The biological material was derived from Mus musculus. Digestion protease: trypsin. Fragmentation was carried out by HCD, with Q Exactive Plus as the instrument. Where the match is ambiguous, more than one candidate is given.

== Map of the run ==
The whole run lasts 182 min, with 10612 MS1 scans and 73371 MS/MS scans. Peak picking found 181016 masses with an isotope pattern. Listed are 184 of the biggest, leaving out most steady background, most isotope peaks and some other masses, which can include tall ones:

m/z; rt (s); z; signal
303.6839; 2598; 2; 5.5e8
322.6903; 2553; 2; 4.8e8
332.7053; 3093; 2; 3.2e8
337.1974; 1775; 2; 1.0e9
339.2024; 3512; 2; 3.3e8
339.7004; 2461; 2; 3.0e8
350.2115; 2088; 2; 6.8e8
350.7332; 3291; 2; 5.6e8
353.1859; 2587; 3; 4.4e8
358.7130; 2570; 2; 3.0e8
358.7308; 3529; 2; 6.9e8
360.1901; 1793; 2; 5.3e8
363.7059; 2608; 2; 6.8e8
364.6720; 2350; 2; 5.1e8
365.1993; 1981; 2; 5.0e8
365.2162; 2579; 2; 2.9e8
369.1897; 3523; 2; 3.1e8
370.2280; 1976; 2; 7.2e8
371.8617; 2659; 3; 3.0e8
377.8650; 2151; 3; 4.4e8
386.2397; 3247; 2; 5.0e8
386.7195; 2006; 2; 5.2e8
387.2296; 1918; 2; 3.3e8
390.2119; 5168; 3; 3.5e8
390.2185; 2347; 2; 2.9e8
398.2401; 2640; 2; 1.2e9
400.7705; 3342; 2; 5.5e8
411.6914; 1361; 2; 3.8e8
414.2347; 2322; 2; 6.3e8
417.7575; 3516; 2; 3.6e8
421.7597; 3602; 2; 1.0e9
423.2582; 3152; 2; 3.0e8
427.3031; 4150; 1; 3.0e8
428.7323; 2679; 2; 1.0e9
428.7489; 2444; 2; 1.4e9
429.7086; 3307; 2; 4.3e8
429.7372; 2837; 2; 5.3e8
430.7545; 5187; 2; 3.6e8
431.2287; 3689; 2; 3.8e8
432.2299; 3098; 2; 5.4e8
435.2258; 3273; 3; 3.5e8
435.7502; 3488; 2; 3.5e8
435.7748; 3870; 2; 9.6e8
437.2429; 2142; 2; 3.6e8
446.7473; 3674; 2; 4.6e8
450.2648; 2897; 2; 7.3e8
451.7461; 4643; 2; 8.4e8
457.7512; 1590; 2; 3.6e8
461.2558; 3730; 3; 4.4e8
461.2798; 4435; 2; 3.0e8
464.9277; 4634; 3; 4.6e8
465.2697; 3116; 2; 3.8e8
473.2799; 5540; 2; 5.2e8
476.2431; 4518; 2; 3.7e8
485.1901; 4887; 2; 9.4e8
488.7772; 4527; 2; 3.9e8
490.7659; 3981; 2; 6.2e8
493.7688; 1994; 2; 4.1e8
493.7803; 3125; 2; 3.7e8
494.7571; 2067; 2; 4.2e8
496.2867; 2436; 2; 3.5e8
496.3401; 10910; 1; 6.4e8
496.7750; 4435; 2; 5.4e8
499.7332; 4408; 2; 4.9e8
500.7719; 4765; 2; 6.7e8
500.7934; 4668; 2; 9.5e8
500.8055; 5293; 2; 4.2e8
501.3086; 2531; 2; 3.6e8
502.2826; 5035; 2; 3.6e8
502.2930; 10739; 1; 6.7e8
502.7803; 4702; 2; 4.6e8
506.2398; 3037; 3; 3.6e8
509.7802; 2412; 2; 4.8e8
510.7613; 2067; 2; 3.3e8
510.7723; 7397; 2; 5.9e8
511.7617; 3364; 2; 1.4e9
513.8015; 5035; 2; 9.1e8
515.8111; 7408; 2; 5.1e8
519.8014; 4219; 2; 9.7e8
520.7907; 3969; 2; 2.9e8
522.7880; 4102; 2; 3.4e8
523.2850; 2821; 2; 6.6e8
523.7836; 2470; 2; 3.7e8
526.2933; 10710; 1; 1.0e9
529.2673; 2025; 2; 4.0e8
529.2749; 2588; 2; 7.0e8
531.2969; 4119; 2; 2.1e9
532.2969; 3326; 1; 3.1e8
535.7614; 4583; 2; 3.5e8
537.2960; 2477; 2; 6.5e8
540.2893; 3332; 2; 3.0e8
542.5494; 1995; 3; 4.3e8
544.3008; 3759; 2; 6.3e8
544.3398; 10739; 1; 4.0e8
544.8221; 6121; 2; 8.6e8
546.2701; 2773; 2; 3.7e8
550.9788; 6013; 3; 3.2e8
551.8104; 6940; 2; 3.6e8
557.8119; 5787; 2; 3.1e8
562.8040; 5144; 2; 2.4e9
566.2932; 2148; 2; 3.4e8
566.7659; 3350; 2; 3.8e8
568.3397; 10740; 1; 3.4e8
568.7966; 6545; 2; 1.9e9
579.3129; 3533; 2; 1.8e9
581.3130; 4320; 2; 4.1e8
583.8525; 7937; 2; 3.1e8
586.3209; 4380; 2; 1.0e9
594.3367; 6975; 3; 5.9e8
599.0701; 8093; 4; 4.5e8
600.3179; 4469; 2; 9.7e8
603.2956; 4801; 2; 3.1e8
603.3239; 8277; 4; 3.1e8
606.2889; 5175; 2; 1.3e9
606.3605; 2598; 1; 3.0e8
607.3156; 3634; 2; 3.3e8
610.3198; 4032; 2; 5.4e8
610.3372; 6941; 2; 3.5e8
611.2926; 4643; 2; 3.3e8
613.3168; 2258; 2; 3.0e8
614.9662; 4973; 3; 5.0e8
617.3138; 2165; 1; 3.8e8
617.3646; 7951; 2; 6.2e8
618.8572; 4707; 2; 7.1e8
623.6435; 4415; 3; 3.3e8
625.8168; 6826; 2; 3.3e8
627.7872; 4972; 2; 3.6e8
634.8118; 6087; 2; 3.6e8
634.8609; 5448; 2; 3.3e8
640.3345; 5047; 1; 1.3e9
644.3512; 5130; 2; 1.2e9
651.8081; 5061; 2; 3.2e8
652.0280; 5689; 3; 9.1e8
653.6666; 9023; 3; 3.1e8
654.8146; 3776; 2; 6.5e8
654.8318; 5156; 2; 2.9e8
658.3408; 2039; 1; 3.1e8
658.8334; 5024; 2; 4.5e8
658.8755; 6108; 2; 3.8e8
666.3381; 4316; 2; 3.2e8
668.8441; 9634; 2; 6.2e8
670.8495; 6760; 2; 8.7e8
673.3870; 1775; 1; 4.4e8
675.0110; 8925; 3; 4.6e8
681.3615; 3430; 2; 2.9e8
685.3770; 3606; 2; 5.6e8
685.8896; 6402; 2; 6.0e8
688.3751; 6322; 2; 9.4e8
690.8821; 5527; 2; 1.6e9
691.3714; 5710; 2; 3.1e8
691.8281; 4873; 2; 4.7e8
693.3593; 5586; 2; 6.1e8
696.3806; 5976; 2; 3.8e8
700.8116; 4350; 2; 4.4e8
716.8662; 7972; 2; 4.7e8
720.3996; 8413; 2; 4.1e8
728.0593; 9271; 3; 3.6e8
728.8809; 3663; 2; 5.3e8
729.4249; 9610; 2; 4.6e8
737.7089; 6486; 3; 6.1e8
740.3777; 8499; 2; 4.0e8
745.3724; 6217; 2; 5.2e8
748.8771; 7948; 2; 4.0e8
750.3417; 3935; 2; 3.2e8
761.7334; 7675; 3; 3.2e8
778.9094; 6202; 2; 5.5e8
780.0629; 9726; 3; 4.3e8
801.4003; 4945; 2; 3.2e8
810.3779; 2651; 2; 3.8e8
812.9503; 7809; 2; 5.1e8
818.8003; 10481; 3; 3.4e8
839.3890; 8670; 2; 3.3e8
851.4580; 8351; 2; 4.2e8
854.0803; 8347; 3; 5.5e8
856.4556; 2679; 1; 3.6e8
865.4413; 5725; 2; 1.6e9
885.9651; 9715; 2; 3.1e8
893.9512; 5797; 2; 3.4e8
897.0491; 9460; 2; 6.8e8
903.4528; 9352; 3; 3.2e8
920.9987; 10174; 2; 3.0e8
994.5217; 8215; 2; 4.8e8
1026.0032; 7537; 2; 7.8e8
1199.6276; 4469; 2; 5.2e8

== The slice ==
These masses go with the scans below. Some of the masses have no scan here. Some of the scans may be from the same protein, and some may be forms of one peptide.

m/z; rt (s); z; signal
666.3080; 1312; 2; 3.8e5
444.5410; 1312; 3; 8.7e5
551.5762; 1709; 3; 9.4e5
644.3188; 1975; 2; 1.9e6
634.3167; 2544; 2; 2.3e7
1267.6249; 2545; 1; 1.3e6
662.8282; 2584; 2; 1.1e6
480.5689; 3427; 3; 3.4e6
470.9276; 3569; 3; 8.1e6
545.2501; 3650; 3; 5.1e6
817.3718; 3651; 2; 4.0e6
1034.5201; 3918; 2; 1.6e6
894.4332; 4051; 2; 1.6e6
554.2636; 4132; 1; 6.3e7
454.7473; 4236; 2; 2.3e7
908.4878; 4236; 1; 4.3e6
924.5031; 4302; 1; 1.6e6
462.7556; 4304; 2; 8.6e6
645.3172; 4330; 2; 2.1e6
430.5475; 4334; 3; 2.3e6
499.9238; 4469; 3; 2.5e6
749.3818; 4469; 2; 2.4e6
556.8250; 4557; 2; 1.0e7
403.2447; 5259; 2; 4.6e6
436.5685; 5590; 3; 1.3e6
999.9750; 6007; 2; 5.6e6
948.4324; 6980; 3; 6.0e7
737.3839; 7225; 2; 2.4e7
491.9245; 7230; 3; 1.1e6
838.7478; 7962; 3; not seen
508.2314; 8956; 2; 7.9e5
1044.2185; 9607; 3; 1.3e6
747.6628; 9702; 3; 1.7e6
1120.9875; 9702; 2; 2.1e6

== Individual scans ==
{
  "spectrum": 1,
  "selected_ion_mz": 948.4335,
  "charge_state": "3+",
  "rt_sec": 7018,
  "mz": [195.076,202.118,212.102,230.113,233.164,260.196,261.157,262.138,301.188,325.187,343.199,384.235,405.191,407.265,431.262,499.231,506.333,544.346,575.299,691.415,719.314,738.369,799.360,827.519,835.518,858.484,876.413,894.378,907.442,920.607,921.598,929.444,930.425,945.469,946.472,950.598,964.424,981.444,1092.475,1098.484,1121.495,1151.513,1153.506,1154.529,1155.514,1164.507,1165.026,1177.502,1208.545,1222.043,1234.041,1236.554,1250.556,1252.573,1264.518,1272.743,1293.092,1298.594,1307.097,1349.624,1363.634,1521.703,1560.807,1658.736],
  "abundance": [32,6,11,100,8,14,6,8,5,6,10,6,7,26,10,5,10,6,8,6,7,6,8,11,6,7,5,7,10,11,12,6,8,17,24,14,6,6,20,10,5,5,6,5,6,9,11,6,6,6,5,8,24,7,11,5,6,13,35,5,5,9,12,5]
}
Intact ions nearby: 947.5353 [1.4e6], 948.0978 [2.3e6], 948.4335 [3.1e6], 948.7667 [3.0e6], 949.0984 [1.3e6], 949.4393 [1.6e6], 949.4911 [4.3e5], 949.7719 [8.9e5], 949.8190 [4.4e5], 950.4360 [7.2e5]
Suggested sequence: QSAFFSSQSQEYTVVFWDGKEESR picked at isotope +1
P(correct): 0.40
Next best: QSAFFSSQSQ(deam)EYTVVFWDGKEESR (prob. 0.05); QSAFFSSQ(deam)SQEYTVVFWDGKEESR (prob. 0.05)
Protein: Leucine-rich repeat serine/threonine-protein kinase 1 (Lrrk1, Q3UHC2), if the peptide is right
Annotated peaks for the first candidate: 1098.484 -> b10; 1153.506 -> y9; 1252.573 -> y10

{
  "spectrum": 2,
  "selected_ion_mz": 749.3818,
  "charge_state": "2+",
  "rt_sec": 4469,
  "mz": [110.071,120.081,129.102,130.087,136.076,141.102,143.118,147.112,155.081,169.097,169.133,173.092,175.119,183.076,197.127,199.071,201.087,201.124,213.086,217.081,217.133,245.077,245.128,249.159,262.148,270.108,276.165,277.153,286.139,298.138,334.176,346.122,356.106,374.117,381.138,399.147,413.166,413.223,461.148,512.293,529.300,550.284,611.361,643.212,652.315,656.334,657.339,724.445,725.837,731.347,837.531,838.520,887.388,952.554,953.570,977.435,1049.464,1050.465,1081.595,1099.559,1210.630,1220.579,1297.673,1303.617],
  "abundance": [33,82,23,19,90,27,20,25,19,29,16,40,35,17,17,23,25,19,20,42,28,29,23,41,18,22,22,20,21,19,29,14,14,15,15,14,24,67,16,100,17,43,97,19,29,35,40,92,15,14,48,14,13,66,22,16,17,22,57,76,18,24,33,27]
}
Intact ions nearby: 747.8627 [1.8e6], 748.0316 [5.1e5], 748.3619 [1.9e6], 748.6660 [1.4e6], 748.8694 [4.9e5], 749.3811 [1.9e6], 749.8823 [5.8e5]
Suggested sequence: EASEEDLLVVHTR
P(correct): 0.99
Next best: none in contention
Protein: Histone deacetylase 11 (Hdac11, Q91WA3)
Annotated peaks: 110.071 -> imm H; 173.092 -> a2; 175.119 -> y1; 183.076 -> b2-H2O; 199.071 -> internal-SE-H2O; 201.087 -> b2; 217.081 -> internal-SE; 245.077 -> internal-ED; 270.108 -> b3-H2O; 276.165 -> y2; 346.122 -> internal-SEE; 356.106 -> internal-EED-H2O; 374.117 -> internal-EED; 399.147 -> b4-H2O; 413.223 -> y3; 461.148 -> internal-SEED; 512.293 -> y4; 611.361 -> y5; 724.445 -> y6; 837.531 -> y7; 952.554 -> y8; 1081.595 -> y9; 1210.630 -> y10; 1297.673 -> y11

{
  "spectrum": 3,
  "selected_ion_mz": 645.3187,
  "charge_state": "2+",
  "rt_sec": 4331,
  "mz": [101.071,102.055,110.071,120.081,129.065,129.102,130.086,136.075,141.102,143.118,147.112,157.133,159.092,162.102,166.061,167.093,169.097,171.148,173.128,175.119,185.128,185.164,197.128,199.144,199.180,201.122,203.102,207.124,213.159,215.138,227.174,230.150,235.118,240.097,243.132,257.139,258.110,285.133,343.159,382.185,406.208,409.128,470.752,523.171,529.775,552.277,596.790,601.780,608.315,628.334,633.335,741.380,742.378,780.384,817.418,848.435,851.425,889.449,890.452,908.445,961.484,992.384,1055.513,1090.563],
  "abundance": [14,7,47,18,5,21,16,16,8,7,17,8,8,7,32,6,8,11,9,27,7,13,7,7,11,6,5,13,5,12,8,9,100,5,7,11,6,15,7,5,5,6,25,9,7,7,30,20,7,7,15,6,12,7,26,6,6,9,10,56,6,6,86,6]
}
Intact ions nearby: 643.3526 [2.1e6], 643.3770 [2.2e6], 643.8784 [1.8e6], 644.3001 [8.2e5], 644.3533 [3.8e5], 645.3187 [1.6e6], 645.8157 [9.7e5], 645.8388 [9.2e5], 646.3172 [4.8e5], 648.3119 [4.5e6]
Suggested sequence: PHFGAVEETFR
P(correct): 0.99
Next best: none in contention
Protein: Hydroxysteroid dehydrogenase-like protein 2 (Hsdl2, Q2TPA8)
Annotated peaks: 101.071 -> internal-GA-CO; 102.055 -> imm E; 110.071 -> imm H; 120.081 -> imm F; 129.065 -> internal-GA; 175.119 -> y1; 207.124 -> a2; 235.118 -> b2; 257.139 -> internal-HF-CO; 285.133 -> internal-HF; 382.185 -> b3; 406.208 -> y3-NH3; 552.277 -> y4; 596.790 -> y10++; 780.384 -> y6; 851.425 -> y7; 908.445 -> y8; 1055.513 -> y9

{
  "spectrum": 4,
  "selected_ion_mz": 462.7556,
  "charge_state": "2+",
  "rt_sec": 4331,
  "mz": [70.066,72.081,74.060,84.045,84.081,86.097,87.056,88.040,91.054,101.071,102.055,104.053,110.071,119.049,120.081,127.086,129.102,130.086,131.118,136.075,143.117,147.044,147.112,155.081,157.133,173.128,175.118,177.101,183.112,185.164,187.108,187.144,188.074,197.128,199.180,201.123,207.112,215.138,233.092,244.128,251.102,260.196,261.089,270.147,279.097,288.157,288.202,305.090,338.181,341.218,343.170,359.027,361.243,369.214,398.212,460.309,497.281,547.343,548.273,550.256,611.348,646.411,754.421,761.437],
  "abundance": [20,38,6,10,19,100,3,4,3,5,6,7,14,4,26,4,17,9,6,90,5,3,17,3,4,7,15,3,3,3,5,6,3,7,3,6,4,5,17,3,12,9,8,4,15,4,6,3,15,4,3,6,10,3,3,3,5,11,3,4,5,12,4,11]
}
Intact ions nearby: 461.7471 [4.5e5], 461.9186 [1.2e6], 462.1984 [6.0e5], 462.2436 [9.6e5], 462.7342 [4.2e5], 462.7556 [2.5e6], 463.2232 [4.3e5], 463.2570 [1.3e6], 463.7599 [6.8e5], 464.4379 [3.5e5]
Suggested sequence: YDVSVTLK
P(correct): 0.99
Next best: none in contention
Protein: Sodium channel regulatory subunit beta-2 (Scn2b, Q56A07)
Annotated peaks: 72.081 -> imm V; 74.060 -> imm T; 84.081 -> imm K-NH3; 86.097 -> imm L/I; 88.040 -> imm D; 129.102 -> y1-H2O; 130.086 -> y1-NH3; 136.075 -> imm Y; 147.112 -> y1; 173.128 -> internal-VT-CO; 183.112 -> internal-VT-H2O; 187.108 -> internal-VS; 187.144 -> internal-TL-CO; 197.128 -> internal-TL-H2O; 201.123 -> internal-VT; 215.138 -> internal-TL; 251.102 -> a2; 260.196 -> y2; 261.089 -> b2-H2O; 279.097 -> b2; 288.157 -> internal-SVT; 361.243 -> y3; 460.309 -> y4; 547.343 -> y5; 646.411 -> y6; 761.437 -> y7

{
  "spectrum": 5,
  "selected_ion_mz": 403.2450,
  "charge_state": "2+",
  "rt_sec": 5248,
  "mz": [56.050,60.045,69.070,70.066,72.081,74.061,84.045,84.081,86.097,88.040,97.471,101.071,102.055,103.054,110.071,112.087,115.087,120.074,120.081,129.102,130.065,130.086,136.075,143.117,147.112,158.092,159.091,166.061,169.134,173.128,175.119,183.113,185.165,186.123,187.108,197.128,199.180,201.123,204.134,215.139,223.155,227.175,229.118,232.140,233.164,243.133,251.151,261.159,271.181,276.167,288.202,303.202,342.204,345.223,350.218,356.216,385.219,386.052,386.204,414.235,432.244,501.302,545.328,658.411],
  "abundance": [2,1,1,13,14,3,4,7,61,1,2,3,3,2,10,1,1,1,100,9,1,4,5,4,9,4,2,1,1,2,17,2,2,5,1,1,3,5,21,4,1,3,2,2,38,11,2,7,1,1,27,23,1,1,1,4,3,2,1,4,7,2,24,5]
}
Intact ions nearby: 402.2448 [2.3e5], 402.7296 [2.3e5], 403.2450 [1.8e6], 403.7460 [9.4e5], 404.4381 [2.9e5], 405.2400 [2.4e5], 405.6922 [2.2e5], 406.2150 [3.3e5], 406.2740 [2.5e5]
Suggested sequence: FLLEVGK
P(correct): 0.99
Next best: none in contention
Protein: Synaptic vesicle glycoprotein 2C (Sv2c, Q69ZS6)
Annotated peaks: 72.081 -> imm V; 84.045 -> imm E-H2O; 84.081 -> imm K-NH3; 86.097 -> imm L/I; 102.055 -> imm E; 120.081 -> imm F; 129.102 -> y1-H2O; 130.086 -> y1-NH3; 147.112 -> y1; 186.123 -> y2-H2O; 187.108 -> y2-NH3; 199.180 -> internal-LL-CO; 201.123 -> internal-EV-CO; 204.134 -> y2; 215.139 -> internal-LE-CO; 227.175 -> internal-LL; 229.118 -> internal-EV; 233.164 -> a2; 243.133 -> internal-LE; 261.159 -> b2; 303.202 -> y3; 342.204 -> internal-LEV; 356.216 -> internal-LLE; 414.235 -> y4-H2O; 432.244 -> y4; 545.328 -> y5; 658.411 -> y6

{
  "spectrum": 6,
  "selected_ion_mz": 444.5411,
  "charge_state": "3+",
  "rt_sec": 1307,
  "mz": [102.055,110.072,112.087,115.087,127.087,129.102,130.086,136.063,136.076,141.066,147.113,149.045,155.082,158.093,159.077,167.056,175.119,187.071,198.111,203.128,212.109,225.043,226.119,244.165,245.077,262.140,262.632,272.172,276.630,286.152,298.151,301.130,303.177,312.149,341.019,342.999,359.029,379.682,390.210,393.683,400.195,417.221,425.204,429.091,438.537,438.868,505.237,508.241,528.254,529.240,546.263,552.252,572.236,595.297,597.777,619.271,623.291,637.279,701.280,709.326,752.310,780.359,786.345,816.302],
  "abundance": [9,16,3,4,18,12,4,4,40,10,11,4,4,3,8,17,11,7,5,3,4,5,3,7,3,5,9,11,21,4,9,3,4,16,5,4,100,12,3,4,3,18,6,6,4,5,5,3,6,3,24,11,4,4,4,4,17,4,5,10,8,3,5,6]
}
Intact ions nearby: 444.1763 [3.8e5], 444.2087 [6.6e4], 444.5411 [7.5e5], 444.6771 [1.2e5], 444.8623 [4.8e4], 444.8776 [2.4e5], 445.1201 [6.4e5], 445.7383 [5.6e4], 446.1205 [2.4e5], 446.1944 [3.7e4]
Suggested sequence: HREEAYENQR
P(correct): 0.99
Next best: none in contention
Protein: Tectonin beta-propeller repeat-containing protein 1 (Tecpr1, Q80VP0)
Annotated peaks: 102.055 -> imm E; 110.072 -> imm H; 112.087 -> imm R-NH3; 136.076 -> imm Y; 158.093 -> y1-NH3; 175.119 -> y1; 212.109 -> b3++; 276.630 -> b4++; 286.152 -> y2-NH3; 303.177 -> y2; 312.149 -> b5++; 393.683 -> b6++; 400.195 -> y3-NH3; 417.221 -> y3; 438.537 -> p-H2O+++; 438.868 -> p-NH3+++; 528.254 -> y4-H2O; 529.240 -> y4-NH3; 546.263 -> y4; 552.252 -> b4; 595.297 -> a5; 597.777 -> y9++; 623.291 -> b5; 709.326 -> y5; 780.359 -> y6

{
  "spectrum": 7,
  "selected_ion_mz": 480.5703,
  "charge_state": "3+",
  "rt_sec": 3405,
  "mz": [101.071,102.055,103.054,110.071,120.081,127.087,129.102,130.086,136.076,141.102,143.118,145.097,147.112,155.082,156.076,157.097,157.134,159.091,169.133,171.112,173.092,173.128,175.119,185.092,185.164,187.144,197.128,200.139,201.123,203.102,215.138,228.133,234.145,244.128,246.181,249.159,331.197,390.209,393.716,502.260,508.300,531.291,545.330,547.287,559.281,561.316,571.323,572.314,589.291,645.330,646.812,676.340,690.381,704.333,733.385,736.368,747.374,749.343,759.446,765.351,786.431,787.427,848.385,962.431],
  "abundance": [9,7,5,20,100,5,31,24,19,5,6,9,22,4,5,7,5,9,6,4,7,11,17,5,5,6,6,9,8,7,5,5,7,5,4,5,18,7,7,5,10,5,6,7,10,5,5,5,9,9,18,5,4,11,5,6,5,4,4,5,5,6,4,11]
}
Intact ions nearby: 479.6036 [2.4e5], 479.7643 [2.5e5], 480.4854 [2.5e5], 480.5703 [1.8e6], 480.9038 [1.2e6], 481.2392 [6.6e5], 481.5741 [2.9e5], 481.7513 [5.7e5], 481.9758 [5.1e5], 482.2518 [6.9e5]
Suggested sequence: FGDRVEFSGNPSK
P(correct): 0.99
Next best: none in contention
Protein: Sodium channel regulatory subunit beta-2 (Scn2b, Q56A07)
Annotated peaks: 102.055 -> imm E; 120.081 -> imm F; 129.102 -> y1-H2O; 130.086 -> y1-NH3; 147.112 -> y1; 157.097 -> y3-H2O++; 234.145 -> y2; 331.197 -> y3; 502.260 -> y5; 589.291 -> y6; 646.812 -> y12++; 676.340 -> a6; 704.333 -> b6

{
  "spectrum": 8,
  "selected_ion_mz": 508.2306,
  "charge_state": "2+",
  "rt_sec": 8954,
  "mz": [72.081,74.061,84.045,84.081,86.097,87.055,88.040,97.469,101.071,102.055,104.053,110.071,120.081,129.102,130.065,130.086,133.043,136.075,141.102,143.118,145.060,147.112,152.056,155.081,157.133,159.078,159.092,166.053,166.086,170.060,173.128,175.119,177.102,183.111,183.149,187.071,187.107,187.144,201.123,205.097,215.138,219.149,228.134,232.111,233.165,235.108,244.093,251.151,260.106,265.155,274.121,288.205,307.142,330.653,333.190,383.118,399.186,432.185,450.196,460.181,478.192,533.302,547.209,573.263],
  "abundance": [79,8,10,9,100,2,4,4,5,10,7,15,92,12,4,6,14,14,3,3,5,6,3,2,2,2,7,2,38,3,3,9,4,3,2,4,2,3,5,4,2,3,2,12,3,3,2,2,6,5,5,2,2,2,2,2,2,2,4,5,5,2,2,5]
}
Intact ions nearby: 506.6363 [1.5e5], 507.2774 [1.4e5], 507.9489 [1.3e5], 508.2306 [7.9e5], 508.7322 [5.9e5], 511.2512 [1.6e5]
Suggested sequence: SGEGFLC(cam)VF
P(correct): 0.35
Next best: none in contention
Protein: Ras-related protein Ral-A (Rala, P63321), if the peptide is right
Annotated peaks: 72.081 -> imm V; 84.045 -> imm E-H2O; 86.097 -> imm L/I; 102.055 -> imm E; 120.081 -> imm F; 133.043 -> imm C(cam); 145.060 -> b2; 159.078 -> internal-GE-CO; 166.086 -> y1; 177.102 -> internal-GF-CO; 187.071 -> internal-GE; 205.097 -> internal-GF; 232.111 -> internal-C(cam)V-CO; 244.093 -> internal-GEG; 260.106 -> internal-C(cam)V; 265.155 -> y2; 274.121 -> internal-LC(cam); 450.196 -> a5; 460.181 -> b5-H2O; 478.192 -> b5; 573.263 -> b6-H2O

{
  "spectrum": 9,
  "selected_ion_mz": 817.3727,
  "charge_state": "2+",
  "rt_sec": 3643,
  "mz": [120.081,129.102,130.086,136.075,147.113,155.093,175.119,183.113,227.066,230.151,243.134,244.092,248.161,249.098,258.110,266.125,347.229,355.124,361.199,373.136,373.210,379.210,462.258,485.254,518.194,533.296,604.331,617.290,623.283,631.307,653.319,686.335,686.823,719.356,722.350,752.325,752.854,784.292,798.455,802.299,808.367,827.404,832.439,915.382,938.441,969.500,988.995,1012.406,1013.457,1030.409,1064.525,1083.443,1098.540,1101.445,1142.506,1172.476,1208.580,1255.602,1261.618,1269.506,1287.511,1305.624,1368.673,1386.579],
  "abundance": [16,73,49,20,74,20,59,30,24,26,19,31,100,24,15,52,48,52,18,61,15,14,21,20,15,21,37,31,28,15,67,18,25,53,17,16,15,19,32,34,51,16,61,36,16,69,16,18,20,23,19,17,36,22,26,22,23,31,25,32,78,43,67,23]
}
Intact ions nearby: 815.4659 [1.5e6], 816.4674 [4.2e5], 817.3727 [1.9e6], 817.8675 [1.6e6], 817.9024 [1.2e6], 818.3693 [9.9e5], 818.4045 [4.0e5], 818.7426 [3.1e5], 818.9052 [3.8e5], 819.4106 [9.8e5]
Suggested sequence: EDQYEHLDAADVTK
P(correct): 0.99
Next best: none in contention
Protein: Heat shock 70 kDa protein 4 (Hspa4, Q61316)
Annotated peaks: 129.102 -> y1-H2O; 130.086 -> y1-NH3; 136.075 -> imm Y; 147.113 -> y1; 227.066 -> b2-H2O; 230.151 -> y2-H2O; 244.092 -> internal-DQ; 248.161 -> y2; 258.110 -> internal-DAA; 347.229 -> y3; 355.124 -> b3-H2O; 373.136 -> b3; 462.258 -> y4; 485.254 -> y9++; 518.194 -> b4-H2O; 533.296 -> y5; 604.331 -> y6; 631.307 -> y11++; 686.335 -> y12-H2O++; 686.823 -> y12-NH3++; 719.356 -> y7; 752.854 -> y13++; 784.292 -> b6-H2O; 802.299 -> b6; 808.367 -> p-H2O++; 832.439 -> y8; 915.382 -> b7; 969.500 -> y9; 1012.406 -> b8-H2O; 1030.409 -> b8; 1083.443 -> b9-H2O; 1098.540 -> y10; 1101.445 -> b9; 1172.476 -> b10; 1261.618 -> y11; 1269.506 -> b11-H2O; 1287.511 -> b11; 1386.579 -> b12

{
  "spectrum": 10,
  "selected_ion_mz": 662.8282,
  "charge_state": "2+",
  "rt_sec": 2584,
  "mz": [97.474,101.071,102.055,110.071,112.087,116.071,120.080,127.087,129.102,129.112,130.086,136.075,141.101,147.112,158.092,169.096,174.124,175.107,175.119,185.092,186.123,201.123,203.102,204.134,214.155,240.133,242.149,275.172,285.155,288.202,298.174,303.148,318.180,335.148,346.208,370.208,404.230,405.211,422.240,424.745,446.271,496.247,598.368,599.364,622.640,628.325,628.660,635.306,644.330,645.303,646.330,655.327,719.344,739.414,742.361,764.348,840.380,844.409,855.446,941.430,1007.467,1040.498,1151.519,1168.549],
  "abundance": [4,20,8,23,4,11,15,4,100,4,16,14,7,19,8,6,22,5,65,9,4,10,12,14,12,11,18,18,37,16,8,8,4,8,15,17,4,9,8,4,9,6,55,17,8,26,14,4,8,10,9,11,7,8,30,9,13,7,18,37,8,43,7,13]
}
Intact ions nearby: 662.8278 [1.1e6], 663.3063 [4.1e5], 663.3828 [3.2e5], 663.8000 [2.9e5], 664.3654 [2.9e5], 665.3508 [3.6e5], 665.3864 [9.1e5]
Suggested sequence: (cam)-VQVTSQEYSAR
P(correct): 0.85
Next best: none in contention
Protein: Contactin-1 (Cntn1, P12960)
Annotated peaks: 101.071 -> imm Q; 102.055 -> imm E; 112.087 -> imm R-NH3; 129.102 -> a1; 129.112 -> imm R; 136.075 -> imm Y; 158.092 -> y1-NH3; 175.119 -> y1; 285.155 -> b2; 496.247 -> y4; 840.380 -> y7; 941.430 -> y8; 1040.498 -> y9; 1151.519 -> y10-NH3; 1168.549 -> y10

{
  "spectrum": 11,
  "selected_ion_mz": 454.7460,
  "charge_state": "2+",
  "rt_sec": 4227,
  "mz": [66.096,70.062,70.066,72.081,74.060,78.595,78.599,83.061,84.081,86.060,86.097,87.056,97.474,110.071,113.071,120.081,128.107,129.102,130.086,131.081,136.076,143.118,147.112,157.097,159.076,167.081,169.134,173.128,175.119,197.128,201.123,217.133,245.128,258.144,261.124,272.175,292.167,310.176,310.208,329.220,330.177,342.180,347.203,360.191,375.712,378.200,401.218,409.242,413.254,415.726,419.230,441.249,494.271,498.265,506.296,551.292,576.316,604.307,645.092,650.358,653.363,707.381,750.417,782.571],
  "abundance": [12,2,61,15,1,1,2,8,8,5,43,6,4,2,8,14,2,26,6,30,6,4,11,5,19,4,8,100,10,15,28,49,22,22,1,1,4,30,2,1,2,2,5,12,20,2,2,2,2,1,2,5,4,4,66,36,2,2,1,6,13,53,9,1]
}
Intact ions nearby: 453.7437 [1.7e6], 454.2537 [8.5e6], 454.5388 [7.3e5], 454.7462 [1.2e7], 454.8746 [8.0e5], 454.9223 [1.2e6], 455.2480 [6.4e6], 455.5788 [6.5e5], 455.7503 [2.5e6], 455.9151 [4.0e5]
Suggested sequence: ASPFPVYK
P(correct): 0.99
Next best: none in contention
Protein: Contactin-1 (Cntn1, P12960)
Annotated peaks: 70.066 -> imm P; 72.081 -> imm V; 84.081 -> imm K-NH3; 120.081 -> imm F; 129.102 -> y1-H2O; 130.086 -> y1-NH3; 131.081 -> a2; 136.076 -> imm Y; 147.112 -> y1; 159.076 -> b2; 292.167 -> y2-H2O; 310.176 -> y2; 342.180 -> internal-PFP; 360.191 -> internal-PVY; 375.712 -> y6++; 409.242 -> y3; 419.230 -> y7++; 441.249 -> internal-PFPV; 506.296 -> y4; 653.363 -> y5; 750.417 -> y6

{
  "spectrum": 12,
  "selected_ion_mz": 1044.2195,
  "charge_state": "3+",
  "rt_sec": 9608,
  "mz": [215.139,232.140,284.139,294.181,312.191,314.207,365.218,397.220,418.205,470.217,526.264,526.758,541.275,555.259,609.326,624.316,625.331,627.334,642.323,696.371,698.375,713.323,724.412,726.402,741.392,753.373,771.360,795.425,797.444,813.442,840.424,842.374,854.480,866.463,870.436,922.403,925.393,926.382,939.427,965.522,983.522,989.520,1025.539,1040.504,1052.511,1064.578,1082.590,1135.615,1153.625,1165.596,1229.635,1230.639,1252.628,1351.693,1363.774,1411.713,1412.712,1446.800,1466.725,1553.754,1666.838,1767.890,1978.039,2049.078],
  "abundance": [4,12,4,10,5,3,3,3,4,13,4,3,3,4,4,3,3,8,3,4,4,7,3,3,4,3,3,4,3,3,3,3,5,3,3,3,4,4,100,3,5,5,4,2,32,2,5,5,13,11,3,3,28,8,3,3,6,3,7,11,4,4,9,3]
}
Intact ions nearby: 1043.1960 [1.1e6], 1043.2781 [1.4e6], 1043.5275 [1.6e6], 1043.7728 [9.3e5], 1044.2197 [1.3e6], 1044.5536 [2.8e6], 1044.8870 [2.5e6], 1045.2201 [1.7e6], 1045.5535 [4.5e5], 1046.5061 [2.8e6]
Suggested sequence: LVTSGPWLEVAPITLSDVSIIPESAHADGR
P(correct): 0.99
Next best: none in contention
Protein: Tectonin beta-propeller repeat-containing protein 1 (Tecpr1, Q80VP0)
Annotated peaks: 215.139 -> internal-IT; 232.140 -> y2; 284.139 -> internal-PW; 294.181 -> internal-PIT-H2O; 312.191 -> internal-PIT; 314.207 -> b3; 418.205 -> y4; 470.217 -> y9++; 526.264 -> internal-PWLE; 526.758 -> y10++; 555.259 -> y5; 625.331 -> internal-PWLEV; 627.334 -> internal-PITLSD; 696.371 -> internal-PWLEVA; 741.392 -> b7; 842.374 -> y8; 854.480 -> b8; 922.403 -> y9-NH3; 939.427 -> y9; 983.522 -> b9; 989.520 -> y19++; 1052.511 -> y10; 1064.578 -> b10-H2O; 1082.590 -> b10; 1135.615 -> b11-H2O; 1153.625 -> b11; 1165.596 -> y11; 1252.628 -> y12; 1351.693 -> y13; 1363.774 -> b13; 1446.800 -> b14-H2O; 1466.725 -> y14; 1553.754 -> y15; 1666.838 -> y16; 1767.890 -> y17; 1978.039 -> y19; 2049.078 -> y20

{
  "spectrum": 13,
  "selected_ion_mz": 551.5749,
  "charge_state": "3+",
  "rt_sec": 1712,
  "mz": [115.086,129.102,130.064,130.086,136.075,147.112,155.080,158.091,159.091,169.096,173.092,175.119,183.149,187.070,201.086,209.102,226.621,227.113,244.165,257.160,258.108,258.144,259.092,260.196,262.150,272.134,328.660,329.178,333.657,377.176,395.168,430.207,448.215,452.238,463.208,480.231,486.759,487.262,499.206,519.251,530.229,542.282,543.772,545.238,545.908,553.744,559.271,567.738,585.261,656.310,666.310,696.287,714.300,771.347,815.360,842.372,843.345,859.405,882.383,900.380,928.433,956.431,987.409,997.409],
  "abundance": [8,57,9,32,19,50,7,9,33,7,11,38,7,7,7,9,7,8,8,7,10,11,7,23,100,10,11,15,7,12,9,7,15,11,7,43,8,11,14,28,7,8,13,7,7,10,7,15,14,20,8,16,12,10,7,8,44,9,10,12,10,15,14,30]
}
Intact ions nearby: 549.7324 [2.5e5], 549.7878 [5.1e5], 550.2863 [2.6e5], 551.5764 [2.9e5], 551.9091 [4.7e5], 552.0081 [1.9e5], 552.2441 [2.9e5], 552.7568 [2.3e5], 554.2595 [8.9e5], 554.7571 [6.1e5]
Suggested sequence: RDAHWSEDHAADSR
P(correct): 0.99
Next best: none in contention
Protein: ADP-ribose pyrophosphatase, mitochondrial (Nudt9, Q8BVU5)
Annotated peaks: 158.091 -> y1-NH3; 159.091 -> imm W; 175.119 -> y1; 187.070 -> internal-DA; 209.102 -> internal-AH; 258.108 -> internal-AAD; 262.150 -> y2; 272.134 -> b2; 328.660 -> y6++; 333.657 -> b5++; 377.176 -> y3; 395.168 -> internal-DHAA; 430.207 -> y4-H2O; 448.215 -> y4; 452.238 -> a4; 463.208 -> b4-NH3; 480.231 -> b4; 499.206 -> b8++; 519.251 -> y5; 567.738 -> b9++; 656.310 -> y6; 666.310 -> b5; 696.287 -> b12++; 882.383 -> b7; 900.380 -> y8; 987.409 -> y9; 997.409 -> b8

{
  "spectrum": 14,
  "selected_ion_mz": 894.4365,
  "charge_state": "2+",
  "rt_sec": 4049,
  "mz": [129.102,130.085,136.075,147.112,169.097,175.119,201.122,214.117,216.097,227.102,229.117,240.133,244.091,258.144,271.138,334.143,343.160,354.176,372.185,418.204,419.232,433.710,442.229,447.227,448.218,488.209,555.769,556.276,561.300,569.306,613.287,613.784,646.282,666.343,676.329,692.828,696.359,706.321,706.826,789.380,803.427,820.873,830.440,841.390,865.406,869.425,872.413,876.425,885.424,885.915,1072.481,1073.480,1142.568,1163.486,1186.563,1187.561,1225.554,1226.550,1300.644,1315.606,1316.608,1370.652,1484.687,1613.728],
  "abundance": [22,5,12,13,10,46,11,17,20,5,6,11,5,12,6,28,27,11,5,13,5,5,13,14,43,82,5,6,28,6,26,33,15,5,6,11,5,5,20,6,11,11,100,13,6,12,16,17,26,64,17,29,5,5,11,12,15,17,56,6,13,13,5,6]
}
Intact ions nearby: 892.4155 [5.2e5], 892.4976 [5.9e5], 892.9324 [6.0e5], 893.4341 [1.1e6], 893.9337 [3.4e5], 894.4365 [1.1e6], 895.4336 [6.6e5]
Suggested sequence: RESDGTPGGLASLENER
P(correct): 0.90
Next best: none in contention
Protein: Sorbin and SH3 domain-containing protein 1 (Sorbs1, Q62417)
Annotated peaks: 175.119 -> y1; 418.204 -> y3; 488.209 -> b4; 646.282 -> b6; 885.424 -> p-H2O++; 885.915 -> p-NH3++; 1142.568 -> y11; 1300.644 -> y13; 1370.652 -> b14; 1484.687 -> b15; 1613.728 -> b16

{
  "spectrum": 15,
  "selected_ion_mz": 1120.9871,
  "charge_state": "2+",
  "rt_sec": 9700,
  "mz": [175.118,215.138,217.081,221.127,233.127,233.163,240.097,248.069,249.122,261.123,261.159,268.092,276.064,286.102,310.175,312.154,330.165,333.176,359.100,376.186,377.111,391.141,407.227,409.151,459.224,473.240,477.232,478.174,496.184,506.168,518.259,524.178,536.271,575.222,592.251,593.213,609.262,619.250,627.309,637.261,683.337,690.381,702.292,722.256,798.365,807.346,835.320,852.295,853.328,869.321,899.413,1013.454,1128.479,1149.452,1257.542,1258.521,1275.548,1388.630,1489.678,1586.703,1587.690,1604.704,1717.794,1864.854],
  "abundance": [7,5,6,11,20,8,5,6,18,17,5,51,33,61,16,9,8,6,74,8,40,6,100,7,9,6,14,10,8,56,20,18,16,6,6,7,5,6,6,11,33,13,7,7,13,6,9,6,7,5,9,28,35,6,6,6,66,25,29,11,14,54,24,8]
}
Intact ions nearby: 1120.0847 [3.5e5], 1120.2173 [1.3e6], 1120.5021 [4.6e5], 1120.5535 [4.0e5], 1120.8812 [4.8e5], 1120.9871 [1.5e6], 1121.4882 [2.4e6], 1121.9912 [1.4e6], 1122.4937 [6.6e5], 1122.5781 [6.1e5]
Suggested sequence: N(deam)C(cam)TFIDTLFDNTDFEPYK
P(correct): 0.99
Next best: none in contention
Protein: Synaptic vesicle glycoprotein 2C (Sv2c, Q69ZS6)
Annotated peaks: 215.138 -> internal-TL; 217.081 -> internal-DT; 221.127 -> internal-TF-CO; 233.127 -> internal-PY-CO; 233.163 -> internal-FI-CO; 248.069 -> a2; 249.122 -> internal-TF; 261.123 -> internal-PY; 261.159 -> internal-FI; 276.064 -> b2; 310.175 -> y2; 312.154 -> internal-IDT-H2O; 330.165 -> internal-IDT; 359.100 -> b3-H2O; 376.186 -> internal-FID; 377.111 -> b3; 391.141 -> internal-C(cam)TF-H2O; 407.227 -> y3; 409.151 -> internal-C(cam)TF; 477.232 -> internal-TFID; 496.184 -> a4; 506.168 -> b4-H2O; 518.259 -> y4-H2O; 524.178 -> b4; 536.271 -> y4; 619.250 -> b5-H2O; 637.261 -> b5; 683.337 -> y5; 798.365 -> y6; 835.320 -> b7-H2O; 899.413 -> y7; 1013.454 -> y8; 1128.479 -> y9; 1257.542 -> y10-H2O; 1258.521 -> y10-NH3; 1275.548 -> y10; 1388.630 -> y11; 1489.678 -> y12; 1586.703 -> y13-H2O; 1587.690 -> y13-NH3; 1604.704 -> y13; 1717.794 -> y14; 1864.854 -> y15

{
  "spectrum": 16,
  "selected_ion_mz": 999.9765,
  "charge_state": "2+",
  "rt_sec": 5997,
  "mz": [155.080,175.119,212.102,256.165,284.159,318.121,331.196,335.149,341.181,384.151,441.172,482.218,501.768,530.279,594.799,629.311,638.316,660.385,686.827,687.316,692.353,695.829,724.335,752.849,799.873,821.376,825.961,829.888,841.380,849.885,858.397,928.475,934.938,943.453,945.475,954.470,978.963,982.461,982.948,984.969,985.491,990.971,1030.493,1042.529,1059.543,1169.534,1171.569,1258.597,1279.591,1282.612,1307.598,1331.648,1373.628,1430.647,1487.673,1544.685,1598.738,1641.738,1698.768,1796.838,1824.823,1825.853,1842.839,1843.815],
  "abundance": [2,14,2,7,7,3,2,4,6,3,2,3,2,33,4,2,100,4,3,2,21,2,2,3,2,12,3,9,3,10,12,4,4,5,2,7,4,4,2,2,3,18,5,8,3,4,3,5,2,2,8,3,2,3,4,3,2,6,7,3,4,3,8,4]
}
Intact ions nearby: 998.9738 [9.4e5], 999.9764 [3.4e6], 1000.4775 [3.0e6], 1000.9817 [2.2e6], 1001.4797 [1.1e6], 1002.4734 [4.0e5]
Suggested sequence: (ac)-AGLGPGGGDSEGGPRPLFC(cam)R
P(correct): 0.99
Next best: none in contention
Protein: Protein kinase C gamma type (Prkcg, P63318)
Annotated peaks: 155.080 -> internal-GP; 175.119 -> y1; 212.102 -> internal-GPG; 256.165 -> a3; 284.159 -> b3; 318.121 -> y2-NH3; 335.149 -> y2; 341.181 -> b4; 384.151 -> internal-PGGGD; 482.218 -> y3; 594.799 -> y10++; 629.311 -> y11-H2O++; 638.316 -> y11++; 686.827 -> y12-H2O++; 687.316 -> y12-NH3++; 692.353 -> y5; 695.829 -> y12++; 752.849 -> y14++; 821.376 -> y16-NH3++; 829.888 -> y16++; 849.885 -> y17-NH3++; 858.397 -> y17++; 928.475 -> y7-NH3; 934.938 -> y19-NH3++; 943.453 -> y19++; 990.971 -> p-H2O++; 1042.529 -> y9-NH3; 1059.543 -> y9; 1171.569 -> y10-NH3; 1258.597 -> y11-NH3; 1279.591 -> a15; 1307.598 -> b15; 1373.628 -> y12-NH3; 1430.647 -> y13-NH3; 1487.673 -> y14-NH3; 1544.685 -> y15-NH3; 1641.738 -> y16-NH3; 1698.768 -> y17-NH3; 1796.838 -> a19; 1824.823 -> b19

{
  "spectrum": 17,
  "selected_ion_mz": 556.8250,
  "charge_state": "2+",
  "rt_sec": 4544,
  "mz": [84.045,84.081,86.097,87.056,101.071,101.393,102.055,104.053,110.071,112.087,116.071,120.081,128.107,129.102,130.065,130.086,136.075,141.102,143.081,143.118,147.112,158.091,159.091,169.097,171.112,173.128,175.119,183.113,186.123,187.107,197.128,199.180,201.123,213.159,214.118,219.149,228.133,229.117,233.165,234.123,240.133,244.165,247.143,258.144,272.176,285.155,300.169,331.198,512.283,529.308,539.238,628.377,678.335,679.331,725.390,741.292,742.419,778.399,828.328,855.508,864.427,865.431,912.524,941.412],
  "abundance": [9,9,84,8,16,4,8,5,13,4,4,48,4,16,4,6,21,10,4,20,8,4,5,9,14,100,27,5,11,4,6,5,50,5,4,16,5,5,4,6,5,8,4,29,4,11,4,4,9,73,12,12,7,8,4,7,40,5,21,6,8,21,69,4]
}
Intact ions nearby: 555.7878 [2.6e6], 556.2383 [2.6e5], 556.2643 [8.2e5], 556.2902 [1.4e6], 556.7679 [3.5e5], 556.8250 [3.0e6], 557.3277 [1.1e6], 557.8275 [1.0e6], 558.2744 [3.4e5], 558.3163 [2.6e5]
Suggested sequence: SIAVNIKDPR
P(correct): 0.98
Next best: none in contention
Protein: Succinyl-CoA:glutarate CoA-transferase (Sugct, Q7TNE1)
Annotated peaks: 84.081 -> imm K-NH3; 86.097 -> imm L/I; 87.056 -> imm N; 112.087 -> imm R-NH3; 143.118 -> internal-AV-CO; 158.091 -> y1-NH3; 171.112 -> internal-AV; 173.128 -> a2; 175.119 -> y1; 183.113 -> b2-H2O; 186.123 -> internal-VN-CO; 201.123 -> b2; 214.118 -> internal-VN; 228.133 -> internal-NI; 244.165 -> a3; 285.155 -> internal-AVN; 628.377 -> y5; 725.390 -> y6-NH3; 742.419 -> y6; 912.524 -> y8

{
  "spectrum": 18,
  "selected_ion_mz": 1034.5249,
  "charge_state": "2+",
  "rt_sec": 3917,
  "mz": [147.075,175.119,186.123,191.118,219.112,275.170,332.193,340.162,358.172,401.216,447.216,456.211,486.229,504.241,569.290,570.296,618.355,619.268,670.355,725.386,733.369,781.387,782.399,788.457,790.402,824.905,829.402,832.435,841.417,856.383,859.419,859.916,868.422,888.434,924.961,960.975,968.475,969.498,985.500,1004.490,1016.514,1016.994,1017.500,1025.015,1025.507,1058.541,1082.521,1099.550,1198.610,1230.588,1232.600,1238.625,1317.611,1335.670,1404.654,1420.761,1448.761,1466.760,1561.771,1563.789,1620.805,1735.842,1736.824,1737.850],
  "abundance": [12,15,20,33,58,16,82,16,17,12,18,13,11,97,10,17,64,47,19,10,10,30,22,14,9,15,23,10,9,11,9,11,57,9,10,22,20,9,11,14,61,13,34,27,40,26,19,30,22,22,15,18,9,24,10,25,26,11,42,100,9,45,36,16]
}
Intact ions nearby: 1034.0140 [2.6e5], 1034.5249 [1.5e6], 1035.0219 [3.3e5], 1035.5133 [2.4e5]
Suggested sequence: unidentified

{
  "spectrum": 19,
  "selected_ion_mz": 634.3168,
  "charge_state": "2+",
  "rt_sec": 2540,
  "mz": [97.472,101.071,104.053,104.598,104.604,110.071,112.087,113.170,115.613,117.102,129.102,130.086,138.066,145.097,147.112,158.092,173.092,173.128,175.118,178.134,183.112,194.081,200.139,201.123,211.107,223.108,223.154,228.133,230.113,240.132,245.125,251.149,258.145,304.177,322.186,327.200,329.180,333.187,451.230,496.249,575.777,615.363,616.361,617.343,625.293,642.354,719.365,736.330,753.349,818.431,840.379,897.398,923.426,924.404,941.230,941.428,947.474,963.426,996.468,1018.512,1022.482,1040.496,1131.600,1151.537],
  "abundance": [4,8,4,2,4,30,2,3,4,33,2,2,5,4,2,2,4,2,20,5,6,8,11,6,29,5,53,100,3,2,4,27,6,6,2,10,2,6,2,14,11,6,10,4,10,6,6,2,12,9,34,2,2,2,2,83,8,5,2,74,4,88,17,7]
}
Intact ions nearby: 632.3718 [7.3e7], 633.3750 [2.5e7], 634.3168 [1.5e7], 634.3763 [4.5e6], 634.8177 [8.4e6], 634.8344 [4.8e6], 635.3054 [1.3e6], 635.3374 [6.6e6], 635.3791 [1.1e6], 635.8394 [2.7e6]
Relative to scan 10, the neutral mass is about 57.02 Da lighter. Recurring here: that scan's y1, y4, y7, y8 and y9. Shifted by that mass: that scan's b2 to 228.133.
Suggested sequence: VQVTSQEYSAR
P(correct): 0.99
Next best: none in contention
Protein: Contactin-1 (Cntn1, P12960)
Annotated peaks: 101.071 -> imm Q; 112.087 -> imm R-NH3; 158.092 -> y1-NH3; 173.128 -> internal-VT-CO; 175.118 -> y1; 183.112 -> internal-VT-H2O; 200.139 -> a2; 201.123 -> internal-VT; 211.107 -> b2-NH3; 228.133 -> b2; 327.200 -> b3; 329.180 -> internal-QVT; 333.187 -> y3; 496.249 -> y4; 575.777 -> y10-H2O++; 625.293 -> y5; 736.330 -> y6-NH3; 753.349 -> y6; 840.379 -> y7; 923.426 -> y8-H2O; 924.404 -> y8-NH3; 941.428 -> y8; 1022.482 -> b9; 1040.496 -> y9; 1151.537 -> y10-NH3
Likely co-fragmented peptide: HIAEVSQEVTR [z=2] - 251.149 -> b2; 322.186 -> b3; 451.230 -> b4; 719.365 -> y6; 818.431 -> y7; 947.474 -> y8; 1018.512 -> y9; 1131.600 -> y10

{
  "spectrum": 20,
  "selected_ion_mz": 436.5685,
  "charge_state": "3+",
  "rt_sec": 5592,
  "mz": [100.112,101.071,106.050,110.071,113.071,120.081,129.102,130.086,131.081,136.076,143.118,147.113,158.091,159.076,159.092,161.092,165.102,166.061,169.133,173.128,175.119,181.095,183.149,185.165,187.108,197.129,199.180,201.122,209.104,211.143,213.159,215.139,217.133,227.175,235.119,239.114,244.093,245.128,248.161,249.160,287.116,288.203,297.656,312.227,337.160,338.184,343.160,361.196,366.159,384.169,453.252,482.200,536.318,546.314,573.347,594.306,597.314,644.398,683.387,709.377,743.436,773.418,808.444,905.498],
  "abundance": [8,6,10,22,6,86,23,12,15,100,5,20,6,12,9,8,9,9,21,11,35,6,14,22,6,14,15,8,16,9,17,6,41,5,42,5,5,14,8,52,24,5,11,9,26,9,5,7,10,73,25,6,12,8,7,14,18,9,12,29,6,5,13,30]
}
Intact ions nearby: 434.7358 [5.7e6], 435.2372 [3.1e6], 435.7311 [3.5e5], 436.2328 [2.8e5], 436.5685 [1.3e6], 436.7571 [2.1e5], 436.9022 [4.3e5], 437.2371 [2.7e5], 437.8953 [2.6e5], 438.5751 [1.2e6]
Relative to scan 11, this peptide measures about 399.21 Da heavier. The peaks in common include scan 11's b2. Moved by the same mass: scan 11's y1 to 546.314 (y3 here), y2 to 709.377 (y4 here), y3 to 808.444 (y5 here), y4 to 905.498 (y6 here).
Suggested sequence: ASPFPVYK(cam)WR
P(correct): 0.90
Next best: none in contention
Protein: Contactin-1 (Cntn1, P12960)
Annotated peaks: 120.081 -> imm F; 131.081 -> a2; 136.076 -> imm Y; 158.091 -> y1-NH3; 159.076 -> b2; 159.092 -> imm W; 175.119 -> y1; 361.196 -> y2; 453.252 -> y6++; 546.314 -> y3; 709.377 -> y4; 808.444 -> y5; 905.498 -> y6

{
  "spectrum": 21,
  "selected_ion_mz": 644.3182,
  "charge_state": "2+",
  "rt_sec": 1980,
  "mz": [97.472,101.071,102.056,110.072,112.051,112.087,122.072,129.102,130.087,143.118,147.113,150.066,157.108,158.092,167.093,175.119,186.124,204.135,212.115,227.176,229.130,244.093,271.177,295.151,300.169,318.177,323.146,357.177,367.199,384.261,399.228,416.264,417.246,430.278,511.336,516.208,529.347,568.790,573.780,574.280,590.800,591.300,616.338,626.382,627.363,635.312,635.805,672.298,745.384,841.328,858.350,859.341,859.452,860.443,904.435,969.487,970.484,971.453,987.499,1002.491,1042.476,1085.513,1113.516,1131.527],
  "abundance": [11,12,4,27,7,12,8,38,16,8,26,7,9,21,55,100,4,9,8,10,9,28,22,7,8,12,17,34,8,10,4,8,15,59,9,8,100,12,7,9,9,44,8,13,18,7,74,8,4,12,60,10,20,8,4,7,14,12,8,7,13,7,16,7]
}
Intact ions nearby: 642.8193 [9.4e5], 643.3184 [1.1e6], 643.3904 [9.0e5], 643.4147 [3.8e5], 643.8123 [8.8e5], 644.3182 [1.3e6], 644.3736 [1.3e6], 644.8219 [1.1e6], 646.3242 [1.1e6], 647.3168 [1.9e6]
Suggested sequence: REQEEADIAAR
P(correct): 0.99
Next best: none in contention
Protein: Sorbin and SH3 domain-containing protein 1 (Sorbs1, Q62417)
Annotated peaks: 101.071 -> imm Q; 102.056 -> imm E; 112.087 -> imm R-NH3; 157.108 -> y1-H2O; 158.092 -> y1-NH3; 175.119 -> y1; 229.130 -> y2-NH3; 300.169 -> y3-NH3; 430.278 -> y4; 616.338 -> y6; 635.312 -> p-H2O++; 635.805 -> p-NH3++; 672.298 -> b5; 745.384 -> y7; 841.328 -> b7-NH3; 858.350 -> b7; 971.453 -> b8; 1002.491 -> y9; 1042.476 -> b9; 1113.516 -> b10; 1131.527 -> y10

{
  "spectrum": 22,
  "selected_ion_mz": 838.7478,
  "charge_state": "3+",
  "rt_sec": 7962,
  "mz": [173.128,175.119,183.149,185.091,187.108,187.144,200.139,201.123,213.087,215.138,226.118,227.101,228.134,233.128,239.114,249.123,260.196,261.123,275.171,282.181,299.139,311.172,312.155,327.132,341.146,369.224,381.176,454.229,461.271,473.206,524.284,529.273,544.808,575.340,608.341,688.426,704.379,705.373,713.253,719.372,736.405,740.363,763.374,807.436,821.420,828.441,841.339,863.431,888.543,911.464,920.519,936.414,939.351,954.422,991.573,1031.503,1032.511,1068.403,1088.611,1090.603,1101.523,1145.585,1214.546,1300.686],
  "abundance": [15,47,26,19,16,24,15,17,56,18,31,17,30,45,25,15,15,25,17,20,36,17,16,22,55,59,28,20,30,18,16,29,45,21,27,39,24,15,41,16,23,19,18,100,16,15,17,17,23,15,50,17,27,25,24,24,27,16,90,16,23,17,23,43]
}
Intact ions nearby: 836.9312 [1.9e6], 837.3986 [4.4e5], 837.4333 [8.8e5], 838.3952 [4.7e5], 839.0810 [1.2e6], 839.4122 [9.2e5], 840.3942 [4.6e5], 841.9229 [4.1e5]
Suggested sequence: YYSSPQDLPYPDPAIAQFSVQK
P(correct): 0.99
Next best: none in contention
Protein: Heat shock 70 kDa protein 4 (Hspa4, Q61316)
Annotated peaks: 275.171 -> y2; 282.181 -> internal-PAI; 299.139 -> a2; 327.132 -> b2; 341.146 -> internal-PQD; 381.176 -> internal-PDPA; 454.229 -> internal-PQDL; 461.271 -> y4; 473.206 -> internal-PYPD; 544.808 -> y10++; 608.341 -> y5; 719.372 -> y6-NH3; 736.405 -> y6; 807.436 -> y7; 828.441 -> y15-H2O++; 841.339 -> b7; 920.519 -> y8; 936.414 -> b8-H2O; 954.422 -> b8; 991.573 -> y9; 1088.611 -> y10; 1214.546 -> b10; 1300.686 -> y12

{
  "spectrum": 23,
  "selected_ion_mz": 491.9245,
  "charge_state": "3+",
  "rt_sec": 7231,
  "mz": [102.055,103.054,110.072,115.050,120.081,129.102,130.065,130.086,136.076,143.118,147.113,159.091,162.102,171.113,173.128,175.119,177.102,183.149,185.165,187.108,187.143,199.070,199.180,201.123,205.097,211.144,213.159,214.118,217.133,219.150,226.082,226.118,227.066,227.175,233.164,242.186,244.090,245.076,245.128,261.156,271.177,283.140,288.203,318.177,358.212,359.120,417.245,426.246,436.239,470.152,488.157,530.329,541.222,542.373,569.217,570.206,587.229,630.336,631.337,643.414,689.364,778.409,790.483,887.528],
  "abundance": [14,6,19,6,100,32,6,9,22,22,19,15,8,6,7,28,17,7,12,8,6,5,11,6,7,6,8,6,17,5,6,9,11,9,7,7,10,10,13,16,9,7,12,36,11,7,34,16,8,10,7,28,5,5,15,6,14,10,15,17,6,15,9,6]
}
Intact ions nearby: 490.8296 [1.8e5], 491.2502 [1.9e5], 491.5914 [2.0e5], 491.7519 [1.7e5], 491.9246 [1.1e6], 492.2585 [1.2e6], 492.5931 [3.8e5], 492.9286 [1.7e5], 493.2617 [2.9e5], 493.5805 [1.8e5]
Suggested sequence: EDENVPFLLVGNK
P(correct): 0.99
Next best: none in contention
Protein: Ras-related protein Ral-A (Rala, P63321)
Annotated peaks: 102.055 -> a1; 120.081 -> imm F; 129.102 -> y1-H2O; 130.086 -> y1-NH3; 147.113 -> y1; 185.165 -> internal-LV-CO; 199.180 -> internal-LL-CO; 213.159 -> internal-LV; 214.118 -> internal-NV; 217.133 -> internal-PF-CO; 227.066 -> b2-H2O; 227.175 -> internal-LL; 245.076 -> b2; 245.128 -> internal-PF; 261.156 -> y2; 318.177 -> y3; 358.212 -> internal-PFL; 359.120 -> internal-DEN; 417.245 -> y4; 470.152 -> b4-H2O; 488.157 -> b4; 530.329 -> y5; 569.217 -> b5-H2O; 570.206 -> b5-NH3; 587.229 -> b5; 643.414 -> y6; 790.483 -> y7; 887.528 -> y8

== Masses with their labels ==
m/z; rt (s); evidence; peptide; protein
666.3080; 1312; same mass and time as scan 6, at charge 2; HREEAYENQR; Tecpr1
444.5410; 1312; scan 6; HREEAYENQR; Tecpr1
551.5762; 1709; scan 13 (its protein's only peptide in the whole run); RDAHWSEDHAADSR; Nudt9 (rests on one peptide)
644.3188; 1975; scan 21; REQEEADIAAR; Sorbs1
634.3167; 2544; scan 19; VQVTSQEYSAR; Cntn1
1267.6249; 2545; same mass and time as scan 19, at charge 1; VQVTSQEYSAR; Cntn1
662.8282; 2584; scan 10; (cam)-VQVTSQEYSAR; Cntn1
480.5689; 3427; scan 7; FGDRVEFSGNPSK; Scn2b
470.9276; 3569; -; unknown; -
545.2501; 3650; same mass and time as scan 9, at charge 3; EDQYEHLDAADVTK; Hspa4
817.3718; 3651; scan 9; EDQYEHLDAADVTK; Hspa4
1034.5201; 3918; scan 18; unknown; -
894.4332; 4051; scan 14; RESDGTPGGLASLENER; Sorbs1
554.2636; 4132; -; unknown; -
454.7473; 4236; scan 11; ASPFPVYK; Cntn1
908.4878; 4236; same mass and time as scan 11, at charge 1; ASPFPVYK; Cntn1
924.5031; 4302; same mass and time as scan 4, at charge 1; YDVSVTLK; Scn2b
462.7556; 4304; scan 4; YDVSVTLK; Scn2b
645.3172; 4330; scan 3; PHFGAVEETFR; Hsdl2
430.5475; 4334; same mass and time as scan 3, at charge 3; PHFGAVEETFR; Hsdl2
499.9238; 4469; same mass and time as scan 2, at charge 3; EASEEDLLVVHTR; Hdac11
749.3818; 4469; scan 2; EASEEDLLVVHTR; Hdac11
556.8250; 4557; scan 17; SIAVNIKDPR; Sugct
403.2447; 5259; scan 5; FLLEVGK; Sv2c
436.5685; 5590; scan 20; ASPFPVYK(cam)WR; Cntn1
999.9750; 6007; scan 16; (ac)-AGLGPGGGDSEGGPRPLFC(cam)R; Prkcg
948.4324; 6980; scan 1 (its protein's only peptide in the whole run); QSAFFSSQSQEYTVVFWDGKEESR picked at isotope +1 (only a guess); Lrrk1, if the peptide is right (rests on one peptide)
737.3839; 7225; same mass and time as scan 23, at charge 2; EDENVPFLLVGNK; Rala
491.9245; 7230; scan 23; EDENVPFLLVGNK; Rala
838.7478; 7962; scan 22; YYSSPQDLPYPDPAIAQFSVQK; Hspa4
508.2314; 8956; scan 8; SGEGFLC(cam)VF (only a guess); Rala, if the peptide is right
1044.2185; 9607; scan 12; LVTSGPWLEVAPITLSDVSIIPESAHADGR; Tecpr1
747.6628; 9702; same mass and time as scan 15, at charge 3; N(deam)C(cam)TFIDTLFDNTDFEPYK; Sv2c
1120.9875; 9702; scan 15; N(deam)C(cam)TFIDTLFDNTDFEPYK; Sv2c

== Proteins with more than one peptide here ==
- Scans 4 and 7: 2 peptides of Sodium channel regulatory subunit beta-2 (Scn2b, Q56A07). These scans cover residues 95-115 of its 215 residues.
- Scans 5 and 15: 2 peptides of Synaptic vesicle glycoprotein 2C (Sv2c, Q69ZS6). These scans cover residues 346-352 and 534-551 of its 727 residues.
- Scans 6 and 12: 2 peptides of Tectonin beta-propeller repeat-containing protein 1 (Tecpr1, Q80VP0). These scans cover residues 67-76 and 925-954 of its 1166 residues.
- Scans 9 and 22: 2 peptides of Heat shock 70 kDa protein 4 (Hspa4, Q61316). These scans cover residues 445-466 and 721-734 of its 841 residues.
- Scans 10, 11, 19 and 20: 3 peptides of Contactin-1 (Cntn1, P12960). These scans cover residues 69-78 and 859-869 of its 1020 residues.
- Scans 14 and 21: 2 peptides of Sorbin and SH3 domain-containing protein 1 (Sorbs1, Q62417). These scans cover residues 430-446 and 1005-1015 of its 1290 residues.